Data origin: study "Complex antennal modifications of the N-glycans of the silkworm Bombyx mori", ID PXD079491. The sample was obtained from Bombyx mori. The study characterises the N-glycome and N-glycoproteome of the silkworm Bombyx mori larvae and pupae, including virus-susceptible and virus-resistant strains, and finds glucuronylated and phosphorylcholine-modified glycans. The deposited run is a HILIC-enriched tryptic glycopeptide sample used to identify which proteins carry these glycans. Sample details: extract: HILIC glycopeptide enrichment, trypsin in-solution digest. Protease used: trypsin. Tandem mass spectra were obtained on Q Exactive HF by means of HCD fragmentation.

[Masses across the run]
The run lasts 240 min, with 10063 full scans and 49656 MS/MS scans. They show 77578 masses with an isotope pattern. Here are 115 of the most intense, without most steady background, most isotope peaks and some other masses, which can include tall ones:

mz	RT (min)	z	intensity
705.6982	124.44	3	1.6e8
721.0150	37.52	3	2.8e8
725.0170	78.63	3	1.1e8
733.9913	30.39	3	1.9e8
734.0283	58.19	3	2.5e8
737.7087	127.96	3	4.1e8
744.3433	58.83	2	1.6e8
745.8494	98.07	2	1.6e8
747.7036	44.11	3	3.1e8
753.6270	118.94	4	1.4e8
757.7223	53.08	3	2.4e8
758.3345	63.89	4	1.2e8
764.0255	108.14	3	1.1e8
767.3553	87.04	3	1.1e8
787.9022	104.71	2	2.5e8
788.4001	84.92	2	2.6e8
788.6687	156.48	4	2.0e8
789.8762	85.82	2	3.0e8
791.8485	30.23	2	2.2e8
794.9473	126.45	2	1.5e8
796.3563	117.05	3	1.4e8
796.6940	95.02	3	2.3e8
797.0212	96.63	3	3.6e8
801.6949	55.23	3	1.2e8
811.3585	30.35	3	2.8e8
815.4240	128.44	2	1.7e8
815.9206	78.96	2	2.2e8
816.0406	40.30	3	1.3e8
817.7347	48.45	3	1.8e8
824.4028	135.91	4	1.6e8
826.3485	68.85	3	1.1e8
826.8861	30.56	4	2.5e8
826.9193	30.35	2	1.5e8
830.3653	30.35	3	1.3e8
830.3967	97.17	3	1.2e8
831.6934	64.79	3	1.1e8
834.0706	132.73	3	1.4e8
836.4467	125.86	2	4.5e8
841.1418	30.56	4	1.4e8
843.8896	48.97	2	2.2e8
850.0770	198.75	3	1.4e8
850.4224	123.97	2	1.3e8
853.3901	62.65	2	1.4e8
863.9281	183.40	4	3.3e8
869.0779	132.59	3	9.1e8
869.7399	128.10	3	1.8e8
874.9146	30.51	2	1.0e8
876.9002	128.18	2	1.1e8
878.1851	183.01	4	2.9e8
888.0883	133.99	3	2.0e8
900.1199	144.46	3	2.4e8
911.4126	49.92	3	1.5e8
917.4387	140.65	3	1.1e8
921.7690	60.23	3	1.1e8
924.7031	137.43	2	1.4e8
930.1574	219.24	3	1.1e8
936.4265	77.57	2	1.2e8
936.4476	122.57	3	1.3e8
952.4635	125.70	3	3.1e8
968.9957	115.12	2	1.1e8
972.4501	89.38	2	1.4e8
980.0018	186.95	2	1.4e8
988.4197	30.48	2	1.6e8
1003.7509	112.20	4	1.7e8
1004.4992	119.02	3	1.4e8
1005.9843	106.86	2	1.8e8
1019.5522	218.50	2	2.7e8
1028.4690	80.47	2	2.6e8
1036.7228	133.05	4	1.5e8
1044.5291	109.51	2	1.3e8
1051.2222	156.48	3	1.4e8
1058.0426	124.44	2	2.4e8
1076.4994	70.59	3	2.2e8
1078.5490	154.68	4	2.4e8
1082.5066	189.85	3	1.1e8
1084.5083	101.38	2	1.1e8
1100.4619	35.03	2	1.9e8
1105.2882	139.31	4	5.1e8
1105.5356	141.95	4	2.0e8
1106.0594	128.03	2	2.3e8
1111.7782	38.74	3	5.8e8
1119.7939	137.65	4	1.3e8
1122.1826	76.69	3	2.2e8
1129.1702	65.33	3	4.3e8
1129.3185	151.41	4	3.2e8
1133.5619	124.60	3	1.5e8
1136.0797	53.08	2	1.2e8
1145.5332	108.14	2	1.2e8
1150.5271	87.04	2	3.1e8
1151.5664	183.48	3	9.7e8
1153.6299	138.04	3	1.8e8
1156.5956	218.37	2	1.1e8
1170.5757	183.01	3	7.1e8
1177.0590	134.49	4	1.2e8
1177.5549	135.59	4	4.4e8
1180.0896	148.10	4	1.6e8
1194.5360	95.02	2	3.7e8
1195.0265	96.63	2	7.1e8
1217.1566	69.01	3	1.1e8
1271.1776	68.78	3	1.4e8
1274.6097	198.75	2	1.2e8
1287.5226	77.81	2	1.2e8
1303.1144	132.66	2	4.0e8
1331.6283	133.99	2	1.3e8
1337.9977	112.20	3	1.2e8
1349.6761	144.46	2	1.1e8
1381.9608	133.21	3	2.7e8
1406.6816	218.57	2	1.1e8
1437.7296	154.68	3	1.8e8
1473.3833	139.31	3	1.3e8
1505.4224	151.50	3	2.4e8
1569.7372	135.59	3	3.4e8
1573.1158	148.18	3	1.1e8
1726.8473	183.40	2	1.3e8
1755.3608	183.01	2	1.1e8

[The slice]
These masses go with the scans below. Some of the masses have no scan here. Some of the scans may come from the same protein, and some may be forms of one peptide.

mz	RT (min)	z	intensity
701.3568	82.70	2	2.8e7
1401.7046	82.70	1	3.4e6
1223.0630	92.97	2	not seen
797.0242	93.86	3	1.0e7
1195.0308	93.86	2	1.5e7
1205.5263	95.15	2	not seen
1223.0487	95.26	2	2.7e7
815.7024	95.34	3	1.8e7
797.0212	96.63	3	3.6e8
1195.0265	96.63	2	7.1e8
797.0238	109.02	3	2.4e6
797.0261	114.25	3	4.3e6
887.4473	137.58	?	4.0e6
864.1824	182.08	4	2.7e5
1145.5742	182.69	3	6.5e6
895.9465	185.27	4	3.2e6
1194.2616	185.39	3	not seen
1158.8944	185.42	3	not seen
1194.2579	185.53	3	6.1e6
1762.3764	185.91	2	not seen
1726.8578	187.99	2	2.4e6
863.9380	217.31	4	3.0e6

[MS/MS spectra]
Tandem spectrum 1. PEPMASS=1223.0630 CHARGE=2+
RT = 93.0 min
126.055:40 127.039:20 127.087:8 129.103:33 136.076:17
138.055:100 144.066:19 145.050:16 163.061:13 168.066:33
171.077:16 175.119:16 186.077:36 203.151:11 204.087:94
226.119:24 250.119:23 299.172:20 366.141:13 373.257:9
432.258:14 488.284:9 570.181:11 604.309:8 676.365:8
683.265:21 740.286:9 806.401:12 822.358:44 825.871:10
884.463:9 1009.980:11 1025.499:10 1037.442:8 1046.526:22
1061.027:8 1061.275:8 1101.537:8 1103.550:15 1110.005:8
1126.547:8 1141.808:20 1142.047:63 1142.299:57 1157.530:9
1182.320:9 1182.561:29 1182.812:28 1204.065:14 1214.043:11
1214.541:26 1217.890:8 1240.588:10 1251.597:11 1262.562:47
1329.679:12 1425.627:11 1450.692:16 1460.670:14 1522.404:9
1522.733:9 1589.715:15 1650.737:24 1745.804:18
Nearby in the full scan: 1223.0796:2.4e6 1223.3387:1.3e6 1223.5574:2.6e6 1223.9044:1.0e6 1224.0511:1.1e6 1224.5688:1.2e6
Ions assigned: none
Interpretation: none found

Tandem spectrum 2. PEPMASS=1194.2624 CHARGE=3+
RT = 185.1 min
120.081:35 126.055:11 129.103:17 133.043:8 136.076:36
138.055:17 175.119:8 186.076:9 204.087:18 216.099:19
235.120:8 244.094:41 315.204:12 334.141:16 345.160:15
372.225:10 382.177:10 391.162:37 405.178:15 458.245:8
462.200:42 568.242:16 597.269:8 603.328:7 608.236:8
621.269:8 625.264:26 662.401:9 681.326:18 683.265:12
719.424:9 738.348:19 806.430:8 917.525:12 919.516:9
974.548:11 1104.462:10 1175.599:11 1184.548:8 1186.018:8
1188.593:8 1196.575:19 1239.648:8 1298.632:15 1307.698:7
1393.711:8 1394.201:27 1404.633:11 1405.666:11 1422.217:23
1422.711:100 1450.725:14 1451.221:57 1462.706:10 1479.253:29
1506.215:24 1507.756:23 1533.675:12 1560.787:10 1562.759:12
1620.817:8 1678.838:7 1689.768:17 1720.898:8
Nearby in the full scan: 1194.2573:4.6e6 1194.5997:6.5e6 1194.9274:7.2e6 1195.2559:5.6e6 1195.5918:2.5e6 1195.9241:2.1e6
Ions assigned: y3 +PKA (315.204) | y6 +PHI (662.401) | y9 +PSA (917.525) | y16 (1620.817) | y28^2 (1422.217) | b2 +[+57.0215]-GE (244.094) | b3 +F (391.162) | b4 +A (462.200) | b5 +Y (625.264) | b6 +I (738.348) | a2 (216.099) | a5 (597.269) | int(FAY) (382.177) | int(PSAPHI) (603.328) | F immonium (120.081) | Y immonium (136.076)
Interpretation: [+57.0215]-GEFAYIGPDGVTYAVTYVANEGGFQPSAPHIPKA (outside chance)
Source protein: LCP18 (692371, O96052), if the peptide is right

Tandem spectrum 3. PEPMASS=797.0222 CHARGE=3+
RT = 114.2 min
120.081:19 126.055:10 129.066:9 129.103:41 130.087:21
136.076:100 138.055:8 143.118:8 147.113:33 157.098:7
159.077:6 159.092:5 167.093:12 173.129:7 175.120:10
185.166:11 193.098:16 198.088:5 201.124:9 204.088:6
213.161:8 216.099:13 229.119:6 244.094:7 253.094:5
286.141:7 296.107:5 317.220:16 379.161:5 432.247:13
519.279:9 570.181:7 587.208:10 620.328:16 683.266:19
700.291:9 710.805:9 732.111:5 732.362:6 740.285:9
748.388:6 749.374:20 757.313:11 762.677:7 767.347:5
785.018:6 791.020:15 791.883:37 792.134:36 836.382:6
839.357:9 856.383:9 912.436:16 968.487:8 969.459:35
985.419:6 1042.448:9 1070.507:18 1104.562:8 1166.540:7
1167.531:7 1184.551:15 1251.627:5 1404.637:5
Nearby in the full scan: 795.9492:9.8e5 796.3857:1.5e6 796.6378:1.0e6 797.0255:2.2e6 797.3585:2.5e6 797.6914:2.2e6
Ions assigned: y1 +K (147.113) | y3 +GI (317.220) | y4 +N[+0.9840] (432.247) | y5 +S (519.279) | y6 +T (620.328) | y7 +E (749.374) | y8 +Y (912.436) | y9 +G (969.459) | y10 +T (1070.507) | y11 +N (1184.551) | y13 +GY (1404.637) | y14^2 +E (767.347) | b2 +QD (244.094) | b5 +NDN (587.208) | b6 +I (700.291) | b7 +G (757.313) | b8 +V (856.383) | b9 +E (985.419) | b10 +G (1042.448) | y1-H2O (129.103) | y1-NH3 (130.087) | y11-H2O (1166.540) | y11-NH3 (1167.531) | y16-H2O^2 (836.382) | b5-NH3 (570.181) | b6-NH3 (683.266) | b7-NH3 (740.285) | b8-NH3 (839.357) | a2 (216.099) | precursor-H2O^3 (791.020) | int(GV) (157.098) | int(TG) (159.077) | int(VE-CO) (201.124) | int(VE) (229.119) | int(GVE) (286.141) | int(YNT) (379.161) | Y immonium (136.076)
Interpretation: QDNDNIGVEGYNTGYETSN[+0.9840]GIK (secure)
Source protein: LCP18 (692371, O96052)

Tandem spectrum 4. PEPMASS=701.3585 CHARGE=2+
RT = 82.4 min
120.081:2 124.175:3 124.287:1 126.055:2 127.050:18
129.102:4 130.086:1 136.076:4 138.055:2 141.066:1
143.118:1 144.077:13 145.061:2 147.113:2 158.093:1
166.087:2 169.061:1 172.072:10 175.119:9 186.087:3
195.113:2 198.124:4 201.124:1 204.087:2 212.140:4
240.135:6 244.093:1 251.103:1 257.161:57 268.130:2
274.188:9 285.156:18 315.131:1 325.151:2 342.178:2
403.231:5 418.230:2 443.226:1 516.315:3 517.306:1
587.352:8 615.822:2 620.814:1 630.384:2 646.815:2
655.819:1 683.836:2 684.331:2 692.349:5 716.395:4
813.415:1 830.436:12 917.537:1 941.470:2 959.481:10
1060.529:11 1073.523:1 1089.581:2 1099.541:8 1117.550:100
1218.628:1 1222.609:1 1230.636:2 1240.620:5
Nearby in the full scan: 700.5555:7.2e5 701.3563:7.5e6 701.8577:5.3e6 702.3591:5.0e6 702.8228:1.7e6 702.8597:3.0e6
Ions assigned: y1 +R (175.119) | y2 +V (274.188) | y3 +E (403.231) | y4 +L (516.315) | y5 +A (587.352) | y6 +E (716.395) | y7 +N (830.436) | y8 +E (959.481) | y9 +T (1060.529) | y10 +G (1117.550) | y11 +I (1230.636) | y11^2 (615.822) | b1 +[+57.0215]-N (172.072) | b2 +I (285.156) | b3 +G (342.178) | b4 +T (443.226) | y1-NH3 (158.093) | y7-NH3 (813.415) | y8-H2O (941.470) | y10-H2O (1099.541) | b2-NH3 (268.130) | b3-NH3 (325.151) | a1 (144.077) | a2 (257.161) | precursor-H2O^2 (692.349) | int(EN) (244.093) | int(NEA) (315.131)
Interpretation: [+57.0215]-NIGTENEALEVR (favoured)
Source protein: LCP18 (692371, O96052), if the peptide is right

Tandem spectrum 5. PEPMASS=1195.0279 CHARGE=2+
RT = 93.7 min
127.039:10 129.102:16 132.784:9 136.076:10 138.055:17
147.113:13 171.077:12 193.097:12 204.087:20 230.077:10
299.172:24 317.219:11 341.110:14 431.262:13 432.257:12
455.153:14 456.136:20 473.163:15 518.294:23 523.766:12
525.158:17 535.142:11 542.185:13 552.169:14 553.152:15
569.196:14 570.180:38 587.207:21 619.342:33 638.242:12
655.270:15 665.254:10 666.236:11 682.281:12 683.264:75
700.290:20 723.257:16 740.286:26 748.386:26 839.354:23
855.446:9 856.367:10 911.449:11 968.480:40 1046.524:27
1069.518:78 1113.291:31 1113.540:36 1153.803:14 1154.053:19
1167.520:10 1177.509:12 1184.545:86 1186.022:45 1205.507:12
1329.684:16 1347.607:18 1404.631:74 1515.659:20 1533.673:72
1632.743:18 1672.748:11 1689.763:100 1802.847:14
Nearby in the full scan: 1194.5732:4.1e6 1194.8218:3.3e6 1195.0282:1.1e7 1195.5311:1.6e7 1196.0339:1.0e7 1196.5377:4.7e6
Same neutral mass as scan 3, at another charge, but 21 min earlier. A modification may sit on another residue here, which would move the fragments between the two sites. Shared peaks include scan 3's b5, b6, y1, y3, y11 and y13.
Ions assigned: y1 +K (147.113) | y3 +GI (317.219) | y4 +N (431.262) | y5 +S (518.294) | y6 +T (619.342) | y7 +E (748.386) | y8 +Y (911.449) | y10 +TG (1069.518) | y11 +N[+0.9840] (1184.545) | y12 +Y (1347.607) | y13 +G (1404.631) | y14 +E (1533.673) | y15 +V (1632.743) | y16 +G (1689.763) | y17 +I (1802.847) | b4 (473.163) | b5 +N (587.207) | b6 +I (700.290) | b11 (1205.507) | y1-H2O (129.102) | y11-NH3 (1167.520) | y14-H2O (1515.659) | y16-NH3 (1672.748) | b3-NH3 (341.110) | b4-H2O (455.153) | b4-NH3 (456.136) | b5-H2O (569.196) | b5-NH3 (570.180) | b6-H2O (682.281) | b6-NH3 (683.264) | b7-NH3 (740.286) | b8-NH3 (839.354) | a11 (1177.509) | precursor-H2O^2 (1186.022) | int(DN) (230.077) | Y immonium (136.076)
Interpretation: QDNDNIGVEGYN[+0.9840]TGYETSNGIK (secure)
Source protein: LCP18 (692371, O96052)

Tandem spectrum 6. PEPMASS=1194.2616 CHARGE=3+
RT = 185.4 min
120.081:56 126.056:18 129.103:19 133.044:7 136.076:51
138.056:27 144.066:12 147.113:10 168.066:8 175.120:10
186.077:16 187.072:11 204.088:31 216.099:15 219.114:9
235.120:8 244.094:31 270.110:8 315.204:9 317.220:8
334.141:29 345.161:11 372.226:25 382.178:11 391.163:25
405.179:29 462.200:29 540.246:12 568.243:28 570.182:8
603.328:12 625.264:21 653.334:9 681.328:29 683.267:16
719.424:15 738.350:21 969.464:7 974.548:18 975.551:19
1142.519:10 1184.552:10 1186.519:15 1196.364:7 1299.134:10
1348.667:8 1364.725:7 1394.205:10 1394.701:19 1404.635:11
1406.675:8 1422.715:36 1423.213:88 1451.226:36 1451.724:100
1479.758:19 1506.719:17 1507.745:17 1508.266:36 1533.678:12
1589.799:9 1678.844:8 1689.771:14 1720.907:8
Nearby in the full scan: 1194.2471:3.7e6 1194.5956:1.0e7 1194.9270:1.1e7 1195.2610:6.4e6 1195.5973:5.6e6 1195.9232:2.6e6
Ions assigned: y3 +PKA (315.204) | y6 +PH[+57.0215]I (719.424) | y9 +PSA (974.548) | b2 +GE (187.072) | b3 +F (334.141) | b4 +A (405.179) | b5 +Y (568.243) | b6 +I (681.328) | b7 +G (738.350) | a5 (540.246) | a6 (653.334) | int(EGG) (244.094) | int(GPD) (270.110) | int(FAY) (382.178) | int(EGGF) (391.163) | F immonium (120.081) | Y immonium (136.076) | y9 M+1 (975.551)
Interpretation: GEFAYIGPDGVTYAVTYVANEGGFQPSAPH[+57.0215]IPKA (outside chance); alternatively GEFAYIGPDGVTYAVTYVANEGGFQPSAPHIPK[+57.0215]A (outside chance)
The doubt is over which residue is modified.
Source protein: LCP18 (692371, O96052), if the peptide is right

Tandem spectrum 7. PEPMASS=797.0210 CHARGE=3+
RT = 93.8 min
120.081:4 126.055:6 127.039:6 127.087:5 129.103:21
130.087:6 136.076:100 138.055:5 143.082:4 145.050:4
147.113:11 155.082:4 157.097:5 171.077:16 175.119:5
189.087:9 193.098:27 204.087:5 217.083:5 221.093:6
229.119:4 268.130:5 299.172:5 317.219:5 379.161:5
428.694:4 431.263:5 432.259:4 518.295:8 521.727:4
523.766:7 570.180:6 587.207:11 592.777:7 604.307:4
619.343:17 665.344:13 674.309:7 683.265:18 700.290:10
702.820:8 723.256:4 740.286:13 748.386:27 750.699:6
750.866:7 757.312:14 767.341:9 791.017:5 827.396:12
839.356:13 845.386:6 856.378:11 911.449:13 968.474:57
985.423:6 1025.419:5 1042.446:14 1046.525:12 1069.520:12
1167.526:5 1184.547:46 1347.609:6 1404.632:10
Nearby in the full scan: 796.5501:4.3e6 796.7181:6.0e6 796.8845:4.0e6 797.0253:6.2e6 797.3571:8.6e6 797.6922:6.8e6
The same neutral mass as scan 5, at another charge and at about the same time. The peaks in common include that scan's y5, y6, y7, y8, y10, y11, y12 and y13.
Ions assigned: y1 +K (147.113) | y3 +GI (317.219) | y4 +N (431.263) | y5 +S (518.295) | y6 +T (619.343) | y7 +E (748.386) | y8 +Y (911.449) | y9 +G (968.474) | y10 +T (1069.520) | y11 +N[+0.9840] (1184.547) | y11^2 (592.777) | y12 +Y (1347.609) | y12^2 (674.309) | y13 +G (1404.632) | y13^2 (702.820) | y14^2 +E (767.341) | y16^2 +GV (845.386) | b5 (587.207) | b6 +I (700.290) | b7 +G (757.312) | b8 +V (856.378) | b9 +E (985.423) | b10 +G (1042.446) | y1-H2O (129.103) | y1-NH3 (130.087) | y11-NH3 (1167.526) | b5-NH3 (570.180) | b6-NH3 (683.265) | b7-NH3 (740.286) | b8-NH3 (839.356) | b10-NH3 (1025.419) | precursor-H2O^3 (791.017) | int(GV) (157.097) | int(TS-H2O) (171.077) | int(TS) (189.087) | int(GY-CO) (193.098) | int(N[+0.9840]T) (217.083) | int(GY) (221.093) | int(VE) (229.119) | Y immonium (136.076)
Interpretation: QDNDNIGVEGYN[+0.9840]TGYETSNGIK (secure)
Source protein: LCP18 (692371, O96052)

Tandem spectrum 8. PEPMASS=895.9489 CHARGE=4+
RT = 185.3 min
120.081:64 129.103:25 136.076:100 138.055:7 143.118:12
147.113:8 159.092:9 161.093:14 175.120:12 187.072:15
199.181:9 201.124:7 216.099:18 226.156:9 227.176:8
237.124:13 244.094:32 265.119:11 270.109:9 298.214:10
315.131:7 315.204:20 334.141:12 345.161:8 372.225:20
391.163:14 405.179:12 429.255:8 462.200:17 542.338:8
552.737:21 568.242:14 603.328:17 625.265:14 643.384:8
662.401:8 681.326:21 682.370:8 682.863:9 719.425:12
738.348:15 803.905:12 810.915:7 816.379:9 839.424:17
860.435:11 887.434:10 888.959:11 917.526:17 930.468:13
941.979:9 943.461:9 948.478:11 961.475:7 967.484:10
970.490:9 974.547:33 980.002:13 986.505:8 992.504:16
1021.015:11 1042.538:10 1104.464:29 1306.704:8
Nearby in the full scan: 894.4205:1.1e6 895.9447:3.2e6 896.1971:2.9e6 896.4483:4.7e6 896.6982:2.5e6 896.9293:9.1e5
Ions assigned: y3 +PKA (315.204) | y6 +PH[+57.0215]I (719.425) | y9 +PSA (974.547) | y12 +GFQ (1306.704) | y15^2 +NEG (803.905) | y16^2 +A (839.424) | y17^2 +V (888.959) | y18^2 +Y (970.490) | y19^2 +T (1021.015) | y27^3 (948.478) | y28^3 +G (967.484) | b2 +GE (187.072) | b3 +F (334.141) | b4 +A (405.179) | b5 +Y (568.242) | b6 +I (681.326) | b7 +G (738.348) | y2-NH3 (201.124) | int(NE-CO) (216.099) | int(PK) (226.156) | int(TY-CO) (237.124) | int(NE) (244.094) | int(TY) (265.119) | int(GPD) (270.109) | int(ANE) (315.131) | int(EGGF) (391.163) | F immonium (120.081) | Y immonium (136.076)
Interpretation: GEFAYIGPDGVTYAVTYVANEGGFQPSAPH[+57.0215]IPKA (outside chance)
Source protein: LCP18 (692371, O96052), if the peptide is right

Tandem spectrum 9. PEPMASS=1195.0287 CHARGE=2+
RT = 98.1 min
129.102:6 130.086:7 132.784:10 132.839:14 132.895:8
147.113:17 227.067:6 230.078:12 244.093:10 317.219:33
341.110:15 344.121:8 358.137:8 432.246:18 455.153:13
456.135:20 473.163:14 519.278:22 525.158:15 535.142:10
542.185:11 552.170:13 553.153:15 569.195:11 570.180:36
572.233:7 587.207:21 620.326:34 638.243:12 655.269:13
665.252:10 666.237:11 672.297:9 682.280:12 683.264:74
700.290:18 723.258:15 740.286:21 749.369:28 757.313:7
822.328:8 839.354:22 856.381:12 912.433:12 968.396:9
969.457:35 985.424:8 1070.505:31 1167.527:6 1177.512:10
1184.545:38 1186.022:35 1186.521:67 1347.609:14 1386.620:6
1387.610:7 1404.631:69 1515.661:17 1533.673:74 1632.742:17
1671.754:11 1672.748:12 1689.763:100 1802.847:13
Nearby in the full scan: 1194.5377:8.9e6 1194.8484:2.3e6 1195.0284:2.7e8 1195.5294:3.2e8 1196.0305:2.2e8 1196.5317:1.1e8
Same precursor as scan 5, but 4 min later. A modification may sit on another residue here, which would move the fragments between the two sites. Recurring here: scan 5's y3, y11, y12, y13, y14, y15, y16 and y17.
Ions assigned: y1 +K (147.113) | y3 +GI (317.219) | y4 +N[+0.9840] (432.246) | y5 +S (519.278) | y6 +T (620.326) | y7 +E (749.369) | y8 +Y (912.433) | y9 +G (969.457) | y10 +T (1070.505) | y11 +N (1184.545) | y12 +Y (1347.609) | y13 +G (1404.631) | y14 +E (1533.673) | y15 +V (1632.742) | y16 +G (1689.763) | y17 +I (1802.847) | b2 +QD (244.093) | b3 +N (358.137) | b4 +D (473.163) | b5 +N (587.207) | b6 +I (700.290) | b7 +G (757.313) | b8 +V (856.381) | b9 +E (985.424) | y1-H2O (129.102) | y1-NH3 (130.086) | y11-NH3 (1167.527) | y13-H2O (1386.620) | y13-NH3 (1387.610) | y14-H2O (1515.661) | y16-H2O (1671.754) | y16-NH3 (1672.748) | b2-NH3 (227.067) | b3-NH3 (341.110) | b4-H2O (455.153) | b4-NH3 (456.135) | b5-H2O (569.195) | b5-NH3 (570.180) | b6-H2O (682.280) | b6-NH3 (683.264) | b7-NH3 (740.286) | b8-NH3 (839.354) | b9-NH3 (968.396) | a6 (672.297) | precursor-H2O^2 (1186.022) | precursor-NH3^2 (1186.521) | int(DN) (230.078) | int(NDN) (344.121)
Interpretation: QDNDNIGVEGYNTGYETSN[+0.9840]GIK (secure)
Source protein: LCP18 (692371, O96052)

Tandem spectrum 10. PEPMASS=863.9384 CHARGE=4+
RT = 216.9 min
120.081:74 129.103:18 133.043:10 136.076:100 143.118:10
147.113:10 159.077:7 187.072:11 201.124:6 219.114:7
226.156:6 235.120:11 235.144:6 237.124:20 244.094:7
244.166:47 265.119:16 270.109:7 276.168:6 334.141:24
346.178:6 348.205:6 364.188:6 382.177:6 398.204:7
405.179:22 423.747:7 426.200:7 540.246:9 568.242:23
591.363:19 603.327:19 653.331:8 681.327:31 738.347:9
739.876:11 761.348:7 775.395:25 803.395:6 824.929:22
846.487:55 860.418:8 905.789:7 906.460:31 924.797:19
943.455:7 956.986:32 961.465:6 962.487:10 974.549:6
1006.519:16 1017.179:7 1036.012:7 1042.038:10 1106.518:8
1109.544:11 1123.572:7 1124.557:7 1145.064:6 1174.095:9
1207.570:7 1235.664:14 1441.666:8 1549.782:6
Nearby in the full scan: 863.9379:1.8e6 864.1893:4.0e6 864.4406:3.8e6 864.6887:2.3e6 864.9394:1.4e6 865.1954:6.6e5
Ions assigned: y1 +K (147.113) | y2 +P (244.166) | y5 +PHI (591.363) | y8 +PSA (846.487) | y8^2 (423.747) | y9 +Q (974.549) | y12 +GGF (1235.664) | y14^2 +NE (739.876) | y15 +A (1549.782) | y15^2 (775.395) | y16^2 +V (824.929) | y17^2 +Y (906.460) | y18^2 +T (956.986) | y19^2 +V (1006.519) | y20^2 +A (1042.038) | y21^2 +Y (1123.572) | y22^2 +T (1174.095) | y26^3 (905.789) | y27^3 +G (924.797) | y28^3 +I (962.487) | b2 +GE (187.072) | b3 +F (334.141) | b4 +A (405.179) | b5 +Y (568.242) | b6 +I (681.327) | b7 +G (738.347) | b11 (1106.518) | b12 +T (1207.570) | b14 +YA (1441.666) | y1-H2O (129.103) | y2-H2O (226.156) | a2 (159.077) | a5 (540.246) | a6 (653.331) | int(VT) (201.124) | int(FA) (219.114) | int(PH) (235.120) | int(TY-CO) (237.124) | int(NE) (244.094) | int(TY) (265.119) | int(GPD) (270.109) | int(VTY-H2O) (346.178) | int(PHI) (348.205) | int(VTY) (364.188) | int(FAY) (382.177) | int(PSAPHI) (603.327) | F immonium (120.081) | Y immonium (136.076)
Interpretation: GEFAYIGPDGVTYAVTYVANEGGFQPSAPHIPK (secure)
Source protein: LCP18 (692371, O96052)

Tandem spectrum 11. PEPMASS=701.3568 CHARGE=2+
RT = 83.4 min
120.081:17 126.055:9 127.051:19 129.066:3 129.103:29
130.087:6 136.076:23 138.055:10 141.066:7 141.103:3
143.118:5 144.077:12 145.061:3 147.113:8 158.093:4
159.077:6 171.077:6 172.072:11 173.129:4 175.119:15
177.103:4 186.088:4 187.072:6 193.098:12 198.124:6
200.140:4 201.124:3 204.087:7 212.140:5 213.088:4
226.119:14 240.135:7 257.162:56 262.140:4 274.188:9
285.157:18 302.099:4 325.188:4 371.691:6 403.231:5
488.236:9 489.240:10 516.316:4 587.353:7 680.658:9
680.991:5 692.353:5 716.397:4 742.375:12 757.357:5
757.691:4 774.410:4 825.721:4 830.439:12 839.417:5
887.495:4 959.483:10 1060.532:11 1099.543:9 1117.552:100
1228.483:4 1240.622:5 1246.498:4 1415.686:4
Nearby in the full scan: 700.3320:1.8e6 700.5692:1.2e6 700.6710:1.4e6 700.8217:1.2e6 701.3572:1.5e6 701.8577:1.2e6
Ions assigned: y1 +R (175.119) | y2 +V (274.188) | y3 +E (403.231) | y4 +L (516.316) | y5 +A (587.353) | y6 +E (716.397) | y7 +N (830.439) | y8 +E (959.483) | y9 +T (1060.532) | y10 +G (1117.552) | b1 +[+57.0215]-N (172.072) | b2 +I (285.157) | y1-NH3 (158.093) | y10-H2O (1099.543) | a1 (144.077) | a2 (257.162) | precursor-H2O^2 (692.353) | int(GT-H2O) (141.066) | int(GT) (159.077)
Interpretation: [+57.0215]-NIGTENEALEVR (probable)
Source protein: LCP18 (692371, O96052)

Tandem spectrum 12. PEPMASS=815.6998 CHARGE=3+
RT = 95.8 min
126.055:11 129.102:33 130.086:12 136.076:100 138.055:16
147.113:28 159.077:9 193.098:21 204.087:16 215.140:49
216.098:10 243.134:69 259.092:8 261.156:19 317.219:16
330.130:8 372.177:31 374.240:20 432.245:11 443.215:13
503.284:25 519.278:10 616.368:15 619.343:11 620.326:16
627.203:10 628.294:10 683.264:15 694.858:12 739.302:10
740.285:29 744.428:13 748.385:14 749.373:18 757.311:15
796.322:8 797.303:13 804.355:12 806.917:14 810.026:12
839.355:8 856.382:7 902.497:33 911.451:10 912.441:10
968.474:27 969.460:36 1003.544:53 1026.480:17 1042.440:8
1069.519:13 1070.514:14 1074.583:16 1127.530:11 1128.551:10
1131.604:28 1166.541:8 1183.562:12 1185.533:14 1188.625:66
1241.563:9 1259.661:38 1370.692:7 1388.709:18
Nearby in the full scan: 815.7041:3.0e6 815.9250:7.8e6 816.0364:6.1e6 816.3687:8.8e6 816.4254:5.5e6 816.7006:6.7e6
Ions assigned: none
Interpretation: no confident match

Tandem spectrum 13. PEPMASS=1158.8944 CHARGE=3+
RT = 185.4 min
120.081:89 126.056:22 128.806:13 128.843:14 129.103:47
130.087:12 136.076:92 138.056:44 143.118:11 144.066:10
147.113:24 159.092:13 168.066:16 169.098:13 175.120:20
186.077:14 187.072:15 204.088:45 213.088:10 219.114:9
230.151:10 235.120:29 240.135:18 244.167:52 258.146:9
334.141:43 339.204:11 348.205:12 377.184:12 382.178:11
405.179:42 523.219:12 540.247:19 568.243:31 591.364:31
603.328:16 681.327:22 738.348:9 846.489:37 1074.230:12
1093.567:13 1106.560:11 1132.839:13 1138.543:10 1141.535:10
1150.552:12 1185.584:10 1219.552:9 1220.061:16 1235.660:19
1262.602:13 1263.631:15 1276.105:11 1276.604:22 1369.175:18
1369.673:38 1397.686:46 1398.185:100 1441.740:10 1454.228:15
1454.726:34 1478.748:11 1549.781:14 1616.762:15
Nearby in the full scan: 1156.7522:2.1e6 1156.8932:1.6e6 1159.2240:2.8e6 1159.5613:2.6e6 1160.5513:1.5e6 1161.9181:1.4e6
Ions assigned: none
Interpretation: unknown

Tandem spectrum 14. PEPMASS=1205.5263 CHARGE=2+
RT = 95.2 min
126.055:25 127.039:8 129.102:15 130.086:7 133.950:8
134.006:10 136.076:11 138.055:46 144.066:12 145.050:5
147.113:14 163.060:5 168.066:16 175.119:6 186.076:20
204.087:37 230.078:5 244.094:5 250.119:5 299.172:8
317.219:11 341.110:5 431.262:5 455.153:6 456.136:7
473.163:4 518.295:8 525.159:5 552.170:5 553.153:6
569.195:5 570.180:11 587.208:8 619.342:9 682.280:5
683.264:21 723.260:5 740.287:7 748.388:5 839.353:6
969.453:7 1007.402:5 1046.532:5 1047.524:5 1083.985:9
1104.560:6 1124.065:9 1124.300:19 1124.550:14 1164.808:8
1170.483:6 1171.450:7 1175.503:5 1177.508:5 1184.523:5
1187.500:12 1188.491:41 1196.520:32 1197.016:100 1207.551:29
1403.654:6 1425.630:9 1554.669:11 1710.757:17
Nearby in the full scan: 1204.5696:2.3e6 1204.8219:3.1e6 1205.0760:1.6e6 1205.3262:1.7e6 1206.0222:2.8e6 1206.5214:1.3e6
Relative to scan 3, the neutral mass is about 20.99 Da heavier. Recurring here: that scan's b2, b5, y1 and y3.
Ions assigned: y1 +K (147.113) | y3 +GI (317.219) | y4 +N (431.262) | y5 +S (518.295) | y6 +T (619.342) | y7 +E (748.388) | y13 (1403.654) | y14 +E[+21.9819] (1554.669) | y16 +GV (1710.757) | y18^2 +NI (969.453) | y20^2 +ND (1083.985) | b2 +QD (244.094) | b4 +ND (473.163) | b5 +N (587.208) | b9 (1007.402) | y1-H2O (129.102) | y1-NH3 (130.086) | b3-NH3 (341.110) | b4-H2O (455.153) | b4-NH3 (456.136) | b5-H2O (569.195) | b5-NH3 (570.180) | b6-H2O (682.280) | b6-NH3 (683.264) | b7-NH3 (740.287) | b8-NH3 (839.353) | precursor-H2O^2 (1196.520) | precursor-NH3^2 (1197.016) | int(DN) (230.078) | Y immonium (136.076)
Interpretation: QDNDNIGVEGYNTGYETSNGIK and a sodium ion in place of a proton (+21.982 Da), position not fixed by the fragments (probable)
Source protein: LCP18 (692371, O96052)

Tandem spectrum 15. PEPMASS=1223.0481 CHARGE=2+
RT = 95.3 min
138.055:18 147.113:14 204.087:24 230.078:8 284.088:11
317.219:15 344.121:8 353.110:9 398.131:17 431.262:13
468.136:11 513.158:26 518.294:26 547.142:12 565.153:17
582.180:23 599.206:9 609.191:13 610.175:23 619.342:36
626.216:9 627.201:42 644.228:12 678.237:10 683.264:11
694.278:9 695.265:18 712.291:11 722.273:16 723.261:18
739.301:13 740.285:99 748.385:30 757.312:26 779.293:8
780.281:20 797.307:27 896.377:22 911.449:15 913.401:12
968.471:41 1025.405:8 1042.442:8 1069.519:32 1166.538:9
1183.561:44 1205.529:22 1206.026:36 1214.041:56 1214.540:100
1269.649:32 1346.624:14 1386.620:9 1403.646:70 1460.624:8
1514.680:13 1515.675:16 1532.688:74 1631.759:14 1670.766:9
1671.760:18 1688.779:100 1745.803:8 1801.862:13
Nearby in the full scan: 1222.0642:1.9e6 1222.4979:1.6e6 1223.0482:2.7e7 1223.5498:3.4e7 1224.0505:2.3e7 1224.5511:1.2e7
Ions assigned: y1 +K (147.113) | y3 +GI (317.219) | y4 +N (431.262) | y5 +S (518.294) | y6 +T (619.342) | y7 +E (748.385) | y8 +Y (911.449) | y9 +G (968.471) | y10 +T (1069.519) | y11 +N (1183.561) | y12 +Y (1346.624) | y13 +G (1403.646) | y14 +E (1532.688) | y15 +V (1631.759) | y16 +G (1688.779) | y17 +I (1801.862) | b5 (644.228) | b6 +I (757.312) | b8 +GV (913.401) | b9 +E (1042.442) | y11-NH3 (1166.538) | y13-NH3 (1386.620) | y14-H2O (1514.680) | y14-NH3 (1515.675) | y16-H2O (1670.766) | y16-NH3 (1671.760) | b2-NH3 (284.088) | b3-NH3 (398.131) | b4-NH3 (513.158) | b5-H2O (626.216) | b5-NH3 (627.201) | b6-H2O (739.301) | b6-NH3 (740.285) | b7-NH3 (797.307) | b8-NH3 (896.377) | precursor-H2O^2 (1214.041) | precursor-NH3^2 (1214.540) | int(ND) (230.078) | int(NDN) (344.121)
Interpretation: QD[+57.0215]NDNIGVEGYNTGYETSNGIK (uncertain)
Source protein: LCP18 (692371, O96052), if the peptide is right

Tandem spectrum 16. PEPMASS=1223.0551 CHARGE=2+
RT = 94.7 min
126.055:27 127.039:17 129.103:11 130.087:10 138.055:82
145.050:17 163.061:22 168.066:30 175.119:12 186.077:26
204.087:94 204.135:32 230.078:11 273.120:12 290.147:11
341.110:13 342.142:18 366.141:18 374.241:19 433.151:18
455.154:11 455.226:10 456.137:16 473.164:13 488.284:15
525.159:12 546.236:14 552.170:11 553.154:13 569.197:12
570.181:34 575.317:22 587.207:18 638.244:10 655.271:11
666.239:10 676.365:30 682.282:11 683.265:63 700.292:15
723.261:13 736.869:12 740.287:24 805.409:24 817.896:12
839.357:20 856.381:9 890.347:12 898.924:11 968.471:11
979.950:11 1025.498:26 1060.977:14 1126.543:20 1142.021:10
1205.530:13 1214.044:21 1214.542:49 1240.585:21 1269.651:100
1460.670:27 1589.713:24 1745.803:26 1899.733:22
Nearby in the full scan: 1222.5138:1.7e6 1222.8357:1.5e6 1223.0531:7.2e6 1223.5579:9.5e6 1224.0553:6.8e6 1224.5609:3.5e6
Ions assigned: none
Interpretation: no reliable match

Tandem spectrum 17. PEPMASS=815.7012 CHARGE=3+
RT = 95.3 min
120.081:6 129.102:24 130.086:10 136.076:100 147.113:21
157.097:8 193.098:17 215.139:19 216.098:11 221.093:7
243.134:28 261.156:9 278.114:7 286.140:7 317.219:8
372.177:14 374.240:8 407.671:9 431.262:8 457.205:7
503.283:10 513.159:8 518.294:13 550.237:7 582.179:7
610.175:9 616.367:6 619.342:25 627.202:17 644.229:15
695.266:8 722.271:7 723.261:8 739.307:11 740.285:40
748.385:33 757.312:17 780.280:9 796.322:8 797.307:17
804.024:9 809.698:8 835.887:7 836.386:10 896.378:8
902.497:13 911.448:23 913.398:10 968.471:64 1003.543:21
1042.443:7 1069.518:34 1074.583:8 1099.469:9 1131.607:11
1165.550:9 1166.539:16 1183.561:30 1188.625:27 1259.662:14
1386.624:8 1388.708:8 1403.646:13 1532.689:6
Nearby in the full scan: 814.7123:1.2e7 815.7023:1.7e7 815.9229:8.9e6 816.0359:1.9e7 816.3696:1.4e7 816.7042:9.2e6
Ions assigned: y1 +K (147.113) | y3 +GI (317.219) | y4 +N (431.262) | y5 +S (518.294) | y6 +T (619.342) | y7 +E (748.385) | y8 +Y (911.448) | y9 +G (968.471) | y10 +T (1069.518) | y11 +N (1183.561) | y13 +GY (1403.646) | y14 +E (1532.689) | b5 (644.229) | b6 +I (757.312) | b8 +GV (913.398) | b9 +E (1042.443) | b10 +G (1099.469) | y1-H2O (129.102) | y1-NH3 (130.086) | y11-H2O (1165.550) | y11-NH3 (1166.539) | y13-NH3 (1386.624) | y16-H2O^2 (835.887) | y16-NH3^2 (836.386) | b4-NH3 (513.159) | b5-NH3 (627.202) | b6-H2O (739.307) | b6-NH3 (740.285) | b7-H2O (796.322) | b7-NH3 (797.307) | b8-NH3 (896.378) | precursor-H2O^3 (809.698) | int(GV) (157.097) | int(GY-CO) (193.098) | int(NT) (216.098) | int(GY) (221.093) | int(YN) (278.114) | int(GVE) (286.140) | int(NDNI) (457.205) | Y immonium (136.076)
Interpretation: [+57.0215]-QDNDNIGVEGYNTGYETSNGIK (outside chance); alternatively QD[+57.0215]NDNIGVEGYNTGYETSNGIK (outside chance); alternatively QDND[+57.0215]NIGVEGYNTGYETSNGIK (outside chance)
The doubt is over which residue is modified.
Source protein: LCP18 (692371, O96052), if the peptide is right

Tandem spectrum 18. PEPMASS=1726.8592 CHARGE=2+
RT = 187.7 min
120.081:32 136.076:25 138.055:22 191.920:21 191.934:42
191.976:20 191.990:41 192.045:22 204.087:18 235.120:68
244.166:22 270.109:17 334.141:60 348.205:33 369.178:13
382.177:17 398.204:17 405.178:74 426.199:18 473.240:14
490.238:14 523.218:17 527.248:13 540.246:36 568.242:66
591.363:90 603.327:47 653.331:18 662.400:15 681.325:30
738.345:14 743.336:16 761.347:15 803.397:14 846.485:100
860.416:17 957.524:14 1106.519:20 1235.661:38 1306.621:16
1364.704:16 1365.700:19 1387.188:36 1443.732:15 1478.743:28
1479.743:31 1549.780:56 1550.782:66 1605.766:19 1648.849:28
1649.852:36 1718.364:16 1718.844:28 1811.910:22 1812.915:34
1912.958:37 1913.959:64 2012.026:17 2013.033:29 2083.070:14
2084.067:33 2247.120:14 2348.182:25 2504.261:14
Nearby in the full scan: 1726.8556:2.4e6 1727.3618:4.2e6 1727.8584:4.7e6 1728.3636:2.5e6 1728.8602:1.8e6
Same neutral mass as scan 10, at another charge, but 29 min earlier. Recurring here: that scan's b6, b7, b11, y2, y5, y8, y12 and y15.
Ions assigned: y2 +PK (244.166) | y5 +PHI (591.363) | y6 +A (662.400) | y8 +PS (846.485) | y12 (1235.661) | y13 +E (1364.704) | y14 +N (1478.743) | y15 +A (1549.780) | y16 +V (1648.849) | y17 +Y (1811.910) | y18 +T (1912.958) | y19 +V (2012.026) | y20 +A (2083.070) | b3 +GEF (334.141) | b4 +A (405.178) | b5 +Y (568.242) | b6 +I (681.325) | b7 +G (738.345) | b11 (1106.519) | y9-NH3 (957.524) | a5 (540.246) | a6 (653.331) | int(PH) (235.120) | int(GPD) (270.109) | int(PHI) (348.205) | int(PDGV) (369.178) | int(FAY) (382.177) | int(PSAPH) (490.238) | int(PSAPHI) (603.327) | F immonium (120.081) | Y immonium (136.076) | y13 M+1 (1365.700) | y14 M+1 (1479.743) | y15 M+1 (1550.782) | y16 M+1 (1649.852) | y17 M+1 (1812.915) | y18 M+1 (1913.959) | y19 M+1 (2013.033) | y20 M+1 (2084.067)
Interpretation: GEFAYIGPDGVTYAVTYVANEGGFQPSAPHIPK (secure)
Source protein: LCP18 (692371, O96052)

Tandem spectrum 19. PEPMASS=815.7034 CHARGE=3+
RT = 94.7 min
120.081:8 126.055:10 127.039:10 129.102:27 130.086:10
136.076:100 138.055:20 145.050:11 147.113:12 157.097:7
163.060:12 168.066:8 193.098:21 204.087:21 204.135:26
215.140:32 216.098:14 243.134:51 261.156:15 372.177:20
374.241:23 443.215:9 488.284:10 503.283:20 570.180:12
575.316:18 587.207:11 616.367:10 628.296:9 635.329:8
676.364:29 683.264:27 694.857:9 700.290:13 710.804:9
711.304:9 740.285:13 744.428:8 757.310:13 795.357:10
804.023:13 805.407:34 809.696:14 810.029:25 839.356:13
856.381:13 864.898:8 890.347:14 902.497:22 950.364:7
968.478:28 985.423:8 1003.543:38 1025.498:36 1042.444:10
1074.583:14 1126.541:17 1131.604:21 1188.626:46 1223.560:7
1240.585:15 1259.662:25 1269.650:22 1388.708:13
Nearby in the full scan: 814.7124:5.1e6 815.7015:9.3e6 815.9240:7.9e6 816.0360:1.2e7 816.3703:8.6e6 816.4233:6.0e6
Ions assigned: none
Interpretation: no reliable match

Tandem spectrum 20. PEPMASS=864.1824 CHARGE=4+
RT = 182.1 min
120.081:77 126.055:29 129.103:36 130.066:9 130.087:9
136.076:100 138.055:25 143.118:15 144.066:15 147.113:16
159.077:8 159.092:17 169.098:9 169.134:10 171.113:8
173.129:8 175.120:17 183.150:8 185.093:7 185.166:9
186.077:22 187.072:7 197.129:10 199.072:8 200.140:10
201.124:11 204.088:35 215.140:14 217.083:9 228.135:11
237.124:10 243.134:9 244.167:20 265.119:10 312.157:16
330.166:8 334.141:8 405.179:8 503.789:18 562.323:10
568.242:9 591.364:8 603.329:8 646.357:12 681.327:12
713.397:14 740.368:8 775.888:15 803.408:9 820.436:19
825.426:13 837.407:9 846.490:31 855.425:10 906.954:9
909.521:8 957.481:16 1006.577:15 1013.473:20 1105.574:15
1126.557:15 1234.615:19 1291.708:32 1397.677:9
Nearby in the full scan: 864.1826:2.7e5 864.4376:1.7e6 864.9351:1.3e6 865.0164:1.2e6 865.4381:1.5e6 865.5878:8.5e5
Relative to scan 10, the neutral mass is about 0.98 Da heavier. The peaks in common include that scan's b3, b4, b5, b6, y1, y2, y5 and y8. Shifted by that mass, divided by the ion's charge: that scan's y14^2 to 740.368, y15^2 to 775.888, y16^2 to 825.426, y17^2 to 906.954, y18^2 to 957.481.
Ions assigned: y1 +K (147.113) | y2 +P (244.167) | y5 +PHI (591.364) | y8 +PSA (846.490) | y14^2 (740.368) | y15^2 +A (775.888) | y16^2 +V (825.426) | y17^2 +Y (906.954) | y18^2 +T (957.481) | b2 +GE (187.072) | b3 +F (334.141) | b4 +A (405.179) | b5 +Y (568.242) | b6 +I (681.327) | y1-H2O (129.103) | y1-NH3 (130.087) | a2 (159.077) | int(PSAPHI) (603.329) | F immonium (120.081) | Y immonium (136.076)
Interpretation: GEFAYIGPDGVTYAVTYVAN[+0.9840]EGGFQPSAPHIPK (favoured); alternatively GEFAYIGPDGVTYAVTYVANEGGFQ[+0.9840]PSAPHIPK (outside chance)
The doubt is over which residue is modified.
Source protein: LCP18 (692371, O96052)

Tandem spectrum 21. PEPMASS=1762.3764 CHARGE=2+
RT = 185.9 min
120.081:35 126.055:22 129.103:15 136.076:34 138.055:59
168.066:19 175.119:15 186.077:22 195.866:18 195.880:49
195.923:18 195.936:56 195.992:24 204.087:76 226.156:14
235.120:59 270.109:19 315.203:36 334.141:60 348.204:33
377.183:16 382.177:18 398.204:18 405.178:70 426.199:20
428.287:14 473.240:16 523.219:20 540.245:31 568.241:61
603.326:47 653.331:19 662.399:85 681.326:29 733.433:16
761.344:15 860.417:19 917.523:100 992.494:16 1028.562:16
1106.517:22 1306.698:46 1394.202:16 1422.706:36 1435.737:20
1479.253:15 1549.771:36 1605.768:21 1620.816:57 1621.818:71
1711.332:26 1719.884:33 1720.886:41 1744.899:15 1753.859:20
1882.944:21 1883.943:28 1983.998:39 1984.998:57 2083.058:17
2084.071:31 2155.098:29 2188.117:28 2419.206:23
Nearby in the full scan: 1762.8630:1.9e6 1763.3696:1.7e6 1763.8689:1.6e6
Compared with scan 10, this peptide measures about 71.01 Da heavier. Recurring here: that scan's b3, b4, b5, b6 and b11. Shifted by that mass, divided by the ion's charge: scan 10's y8 to 917.523 (y9 here), y12 to 1306.698 (y13 here), y15 to 1620.816 (y16 here), y18^2 to 992.494 (y19^2 here).
Ions assigned: y3 +PKA (315.203) | y4 +I (428.287) | y6 +PH (662.399) | y7 +A (733.433) | y9 +PS (917.523) | y13 (1306.698) | y14 +E (1435.737) | y15 +N (1549.771) | y16 +A (1620.816) | y17 +V (1719.884) | y18 +Y (1882.944) | y19 +T (1983.998) | y19^2 (992.494) | y20 +V (2083.058) | b3 +GEF (334.141) | b4 +A (405.178) | b5 +Y (568.241) | b6 +I (681.326) | b11 (1106.517) | y10-NH3 (1028.562) | a4 (377.183) | a5 (540.245) | a6 (653.331) | precursor-NH3^2 (1753.859) | int(PK) (226.156) | int(PH) (235.120) | int(GPD) (270.109) | int(PHI) (348.204) | int(FAY) (382.177) | int(PSAPHI) (603.326) | F immonium (120.081) | Y immonium (136.076) | y16 M+1 (1621.818) | y17 M+1 (1720.886) | y18 M+1 (1883.943) | y19 M+1 (1984.998) | y20 M+1 (2084.071)
Interpretation: GEFAYIGPDGVTYAVTYVANEGGFQPSAPHIPKA (secure)
Source protein: LCP18 (692371, O96052)

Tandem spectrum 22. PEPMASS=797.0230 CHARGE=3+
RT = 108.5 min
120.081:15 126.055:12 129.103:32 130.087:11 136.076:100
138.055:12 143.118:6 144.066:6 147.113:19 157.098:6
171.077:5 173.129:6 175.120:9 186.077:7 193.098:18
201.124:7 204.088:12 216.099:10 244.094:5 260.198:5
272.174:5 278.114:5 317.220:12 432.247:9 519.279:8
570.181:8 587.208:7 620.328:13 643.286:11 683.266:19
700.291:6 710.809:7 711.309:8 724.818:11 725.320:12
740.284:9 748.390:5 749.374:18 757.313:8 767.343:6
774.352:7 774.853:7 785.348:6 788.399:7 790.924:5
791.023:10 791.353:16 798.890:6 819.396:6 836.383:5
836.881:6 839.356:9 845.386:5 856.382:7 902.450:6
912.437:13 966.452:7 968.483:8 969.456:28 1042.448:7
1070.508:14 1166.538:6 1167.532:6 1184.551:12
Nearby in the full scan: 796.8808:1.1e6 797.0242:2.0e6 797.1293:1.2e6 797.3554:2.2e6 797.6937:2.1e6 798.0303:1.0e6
Same precursor as scan 3, but 6 min earlier. Shared peaks include that scan's y5, y6, y7, y8, y9, y10, y11 and y14^2.
Ions assigned: y1 +K (147.113) | y2 +I (260.198) | y3 +G (317.220) | y4 +N[+0.9840] (432.247) | y5 +S (519.279) | y6 +T (620.328) | y7 +E (749.374) | y8 +Y (912.437) | y9 +G (969.456) | y10 +T (1070.508) | y11 +N (1184.551) | y14^2 +EGY (767.343) | y16^2 +GV (845.386) | b2 +QD (244.094) | b5 +NDN (587.208) | b6 +I (700.291) | b7 +G (757.313) | b8 +V (856.382) | b10 +EG (1042.448) | y1-H2O (129.103) | y1-NH3 (130.087) | y11-H2O (1166.538) | y11-NH3 (1167.532) | y16-H2O^2 (836.383) | y16-NH3^2 (836.881) | b5-NH3 (570.181) | b6-NH3 (683.266) | b7-NH3 (740.284) | b8-NH3 (839.356) | a2 (216.099) | precursor-H2O^3 (791.023) | precursor-NH3^3 (791.353) | int(GV) (157.098) | int(YN) (278.114) | Y immonium (136.076)
Interpretation: QDNDNIGVEGYNTGYETSN[+0.9840]GIK (secure)
Source protein: LCP18 (692371, O96052)

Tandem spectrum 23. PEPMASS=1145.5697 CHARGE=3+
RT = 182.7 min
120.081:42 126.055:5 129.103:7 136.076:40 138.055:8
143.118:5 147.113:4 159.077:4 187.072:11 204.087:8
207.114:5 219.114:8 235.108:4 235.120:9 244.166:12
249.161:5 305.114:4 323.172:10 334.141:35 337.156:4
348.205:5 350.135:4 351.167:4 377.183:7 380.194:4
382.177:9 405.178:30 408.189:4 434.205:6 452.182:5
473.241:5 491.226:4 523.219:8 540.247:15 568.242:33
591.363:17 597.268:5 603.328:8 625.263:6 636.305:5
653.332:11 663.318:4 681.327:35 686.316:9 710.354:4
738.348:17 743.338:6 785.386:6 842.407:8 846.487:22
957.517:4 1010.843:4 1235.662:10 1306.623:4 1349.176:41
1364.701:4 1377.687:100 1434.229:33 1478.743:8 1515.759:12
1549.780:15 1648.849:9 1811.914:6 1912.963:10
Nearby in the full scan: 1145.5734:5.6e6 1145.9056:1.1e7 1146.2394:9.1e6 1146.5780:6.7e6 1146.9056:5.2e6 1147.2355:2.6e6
Ions assigned: y1 +K (147.113) | y2 +P (244.166) | y5 +PHI (591.363) | y8 +PSA (846.487) | y12 (1235.662) | y13 +E (1364.701) | y14 +N (1478.743) | y15 +A (1549.780) | y16 +V (1648.849) | y17 +Y (1811.914) | y18 +T (1912.963) | y26^2 (1349.176) | y27^2 +G (1377.687) | y28^2 +I (1434.229) | y29^2 +Y (1515.759) | b2 +GE (187.072) | b3 +F (334.141) | b4 +A (405.178) | b5 +Y (568.242) | b6 +I (681.327) | b7 +G (738.348) | y1-H2O (129.103) | y9-NH3 (957.517) | b6-H2O (663.318) | a2 (159.077) | a4 (377.183) | a5 (540.247) | a6 (653.332) | a7 (710.354) | int(AY-CO) (207.114) | int(FA) (219.114) | int(AY) (235.108) | int(PH) (235.120) | int(PHI) (348.205) | int(FAY) (382.177) | int(PSAPHI) (603.328) | F immonium (120.081) | Y immonium (136.076)
Interpretation: GEFAYIGPDGVT[-18.0106]YAVTYVANEGGFQPSAPHIPK (uncertain); alternatively GEFAYIGPD[-18.0106]GVTYAVTYVANEGGFQPSAPHIPK (outside chance); alternatively GEFAYIGPDGVTYAVT[-18.0106]YVANEGGFQPSAPHIPK (outside chance)
The doubt is over which residue is modified.
Source protein: LCP18 (692371, O96052)

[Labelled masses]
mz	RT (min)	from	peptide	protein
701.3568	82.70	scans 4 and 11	[+57.0215]-NIGTENEALEVR	LCP18 (O96052)
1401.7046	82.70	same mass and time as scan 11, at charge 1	[+57.0215]-NIGTENEALEVR	LCP18 (O96052)
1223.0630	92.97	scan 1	no label	-
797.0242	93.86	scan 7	QDNDNIGVEGYN[+0.9840]TGYETSNGIK	LCP18 (O96052)
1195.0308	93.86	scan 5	QDNDNIGVEGYN[+0.9840]TGYETSNGIK	LCP18 (O96052)
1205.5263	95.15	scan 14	QDNDNIGVEGYNTGYETSNGIK and a sodium ion in place of a proton (+21.982 Da), position not fixed by the fragments	LCP18 (O96052)
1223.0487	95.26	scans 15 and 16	QD[+57.0215]NDNIGVEGYNTGYETSNGIK (only a guess)	LCP18 (O96052), if the peptide is right
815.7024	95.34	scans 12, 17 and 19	[+57.0215]-QDNDNIGVEGYNTGYETSNGIK (only a guess)	LCP18 (O96052), if the peptide is right
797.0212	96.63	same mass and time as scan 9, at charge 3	QDNDNIGVEGYNTGYETSN[+0.9840]GIK	LCP18 (O96052)
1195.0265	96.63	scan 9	QDNDNIGVEGYNTGYETSN[+0.9840]GIK	LCP18 (O96052)
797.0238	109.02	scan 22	QDNDNIGVEGYNTGYETSN[+0.9840]GIK	LCP18 (O96052)
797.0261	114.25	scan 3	QDNDNIGVEGYNTGYETSN[+0.9840]GIK	LCP18 (O96052)
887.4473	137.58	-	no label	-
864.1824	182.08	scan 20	GEFAYIGPDGVTYAVTYVAN[+0.9840]EGGFQPSAPHIPK (site uncertain)	LCP18 (O96052)
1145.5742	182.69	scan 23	GEFAYIGPDGVT[-18.0106]YAVTYVANEGGFQPSAPHIPK (site uncertain)	LCP18 (O96052)
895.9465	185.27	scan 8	GEFAYIGPDGVTYAVTYVANEGGFQPSAPH[+57.0215]IPKA (only a guess)	LCP18 (O96052), if the peptide is right
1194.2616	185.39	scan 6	GEFAYIGPDGVTYAVTYVANEGGFQPSAPH[+57.0215]IPKA (only a guess)	LCP18 (O96052), if the peptide is right
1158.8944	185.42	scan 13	no label	-
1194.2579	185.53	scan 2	[+57.0215]-GEFAYIGPDGVTYAVTYVANEGGFQPSAPHIPKA (only a guess)	LCP18 (O96052), if the peptide is right
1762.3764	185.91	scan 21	GEFAYIGPDGVTYAVTYVANEGGFQPSAPHIPKA	LCP18 (O96052)
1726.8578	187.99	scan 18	GEFAYIGPDGVTYAVTYVANEGGFQPSAPHIPK	LCP18 (O96052)
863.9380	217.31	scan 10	GEFAYIGPDGVTYAVTYVANEGGFQPSAPHIPK	LCP18 (O96052)

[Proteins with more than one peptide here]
- Scans 3, 5, 7, 9, 10, 11, 14, 18, 20, 21, 22 and 23: 4 peptides of LCP18 (692371, O96052). These scans cover residues 30-51 and 60-105 of its 105 residues. Scans 2, 4, 6, 8, 15 and 17 may belong here too.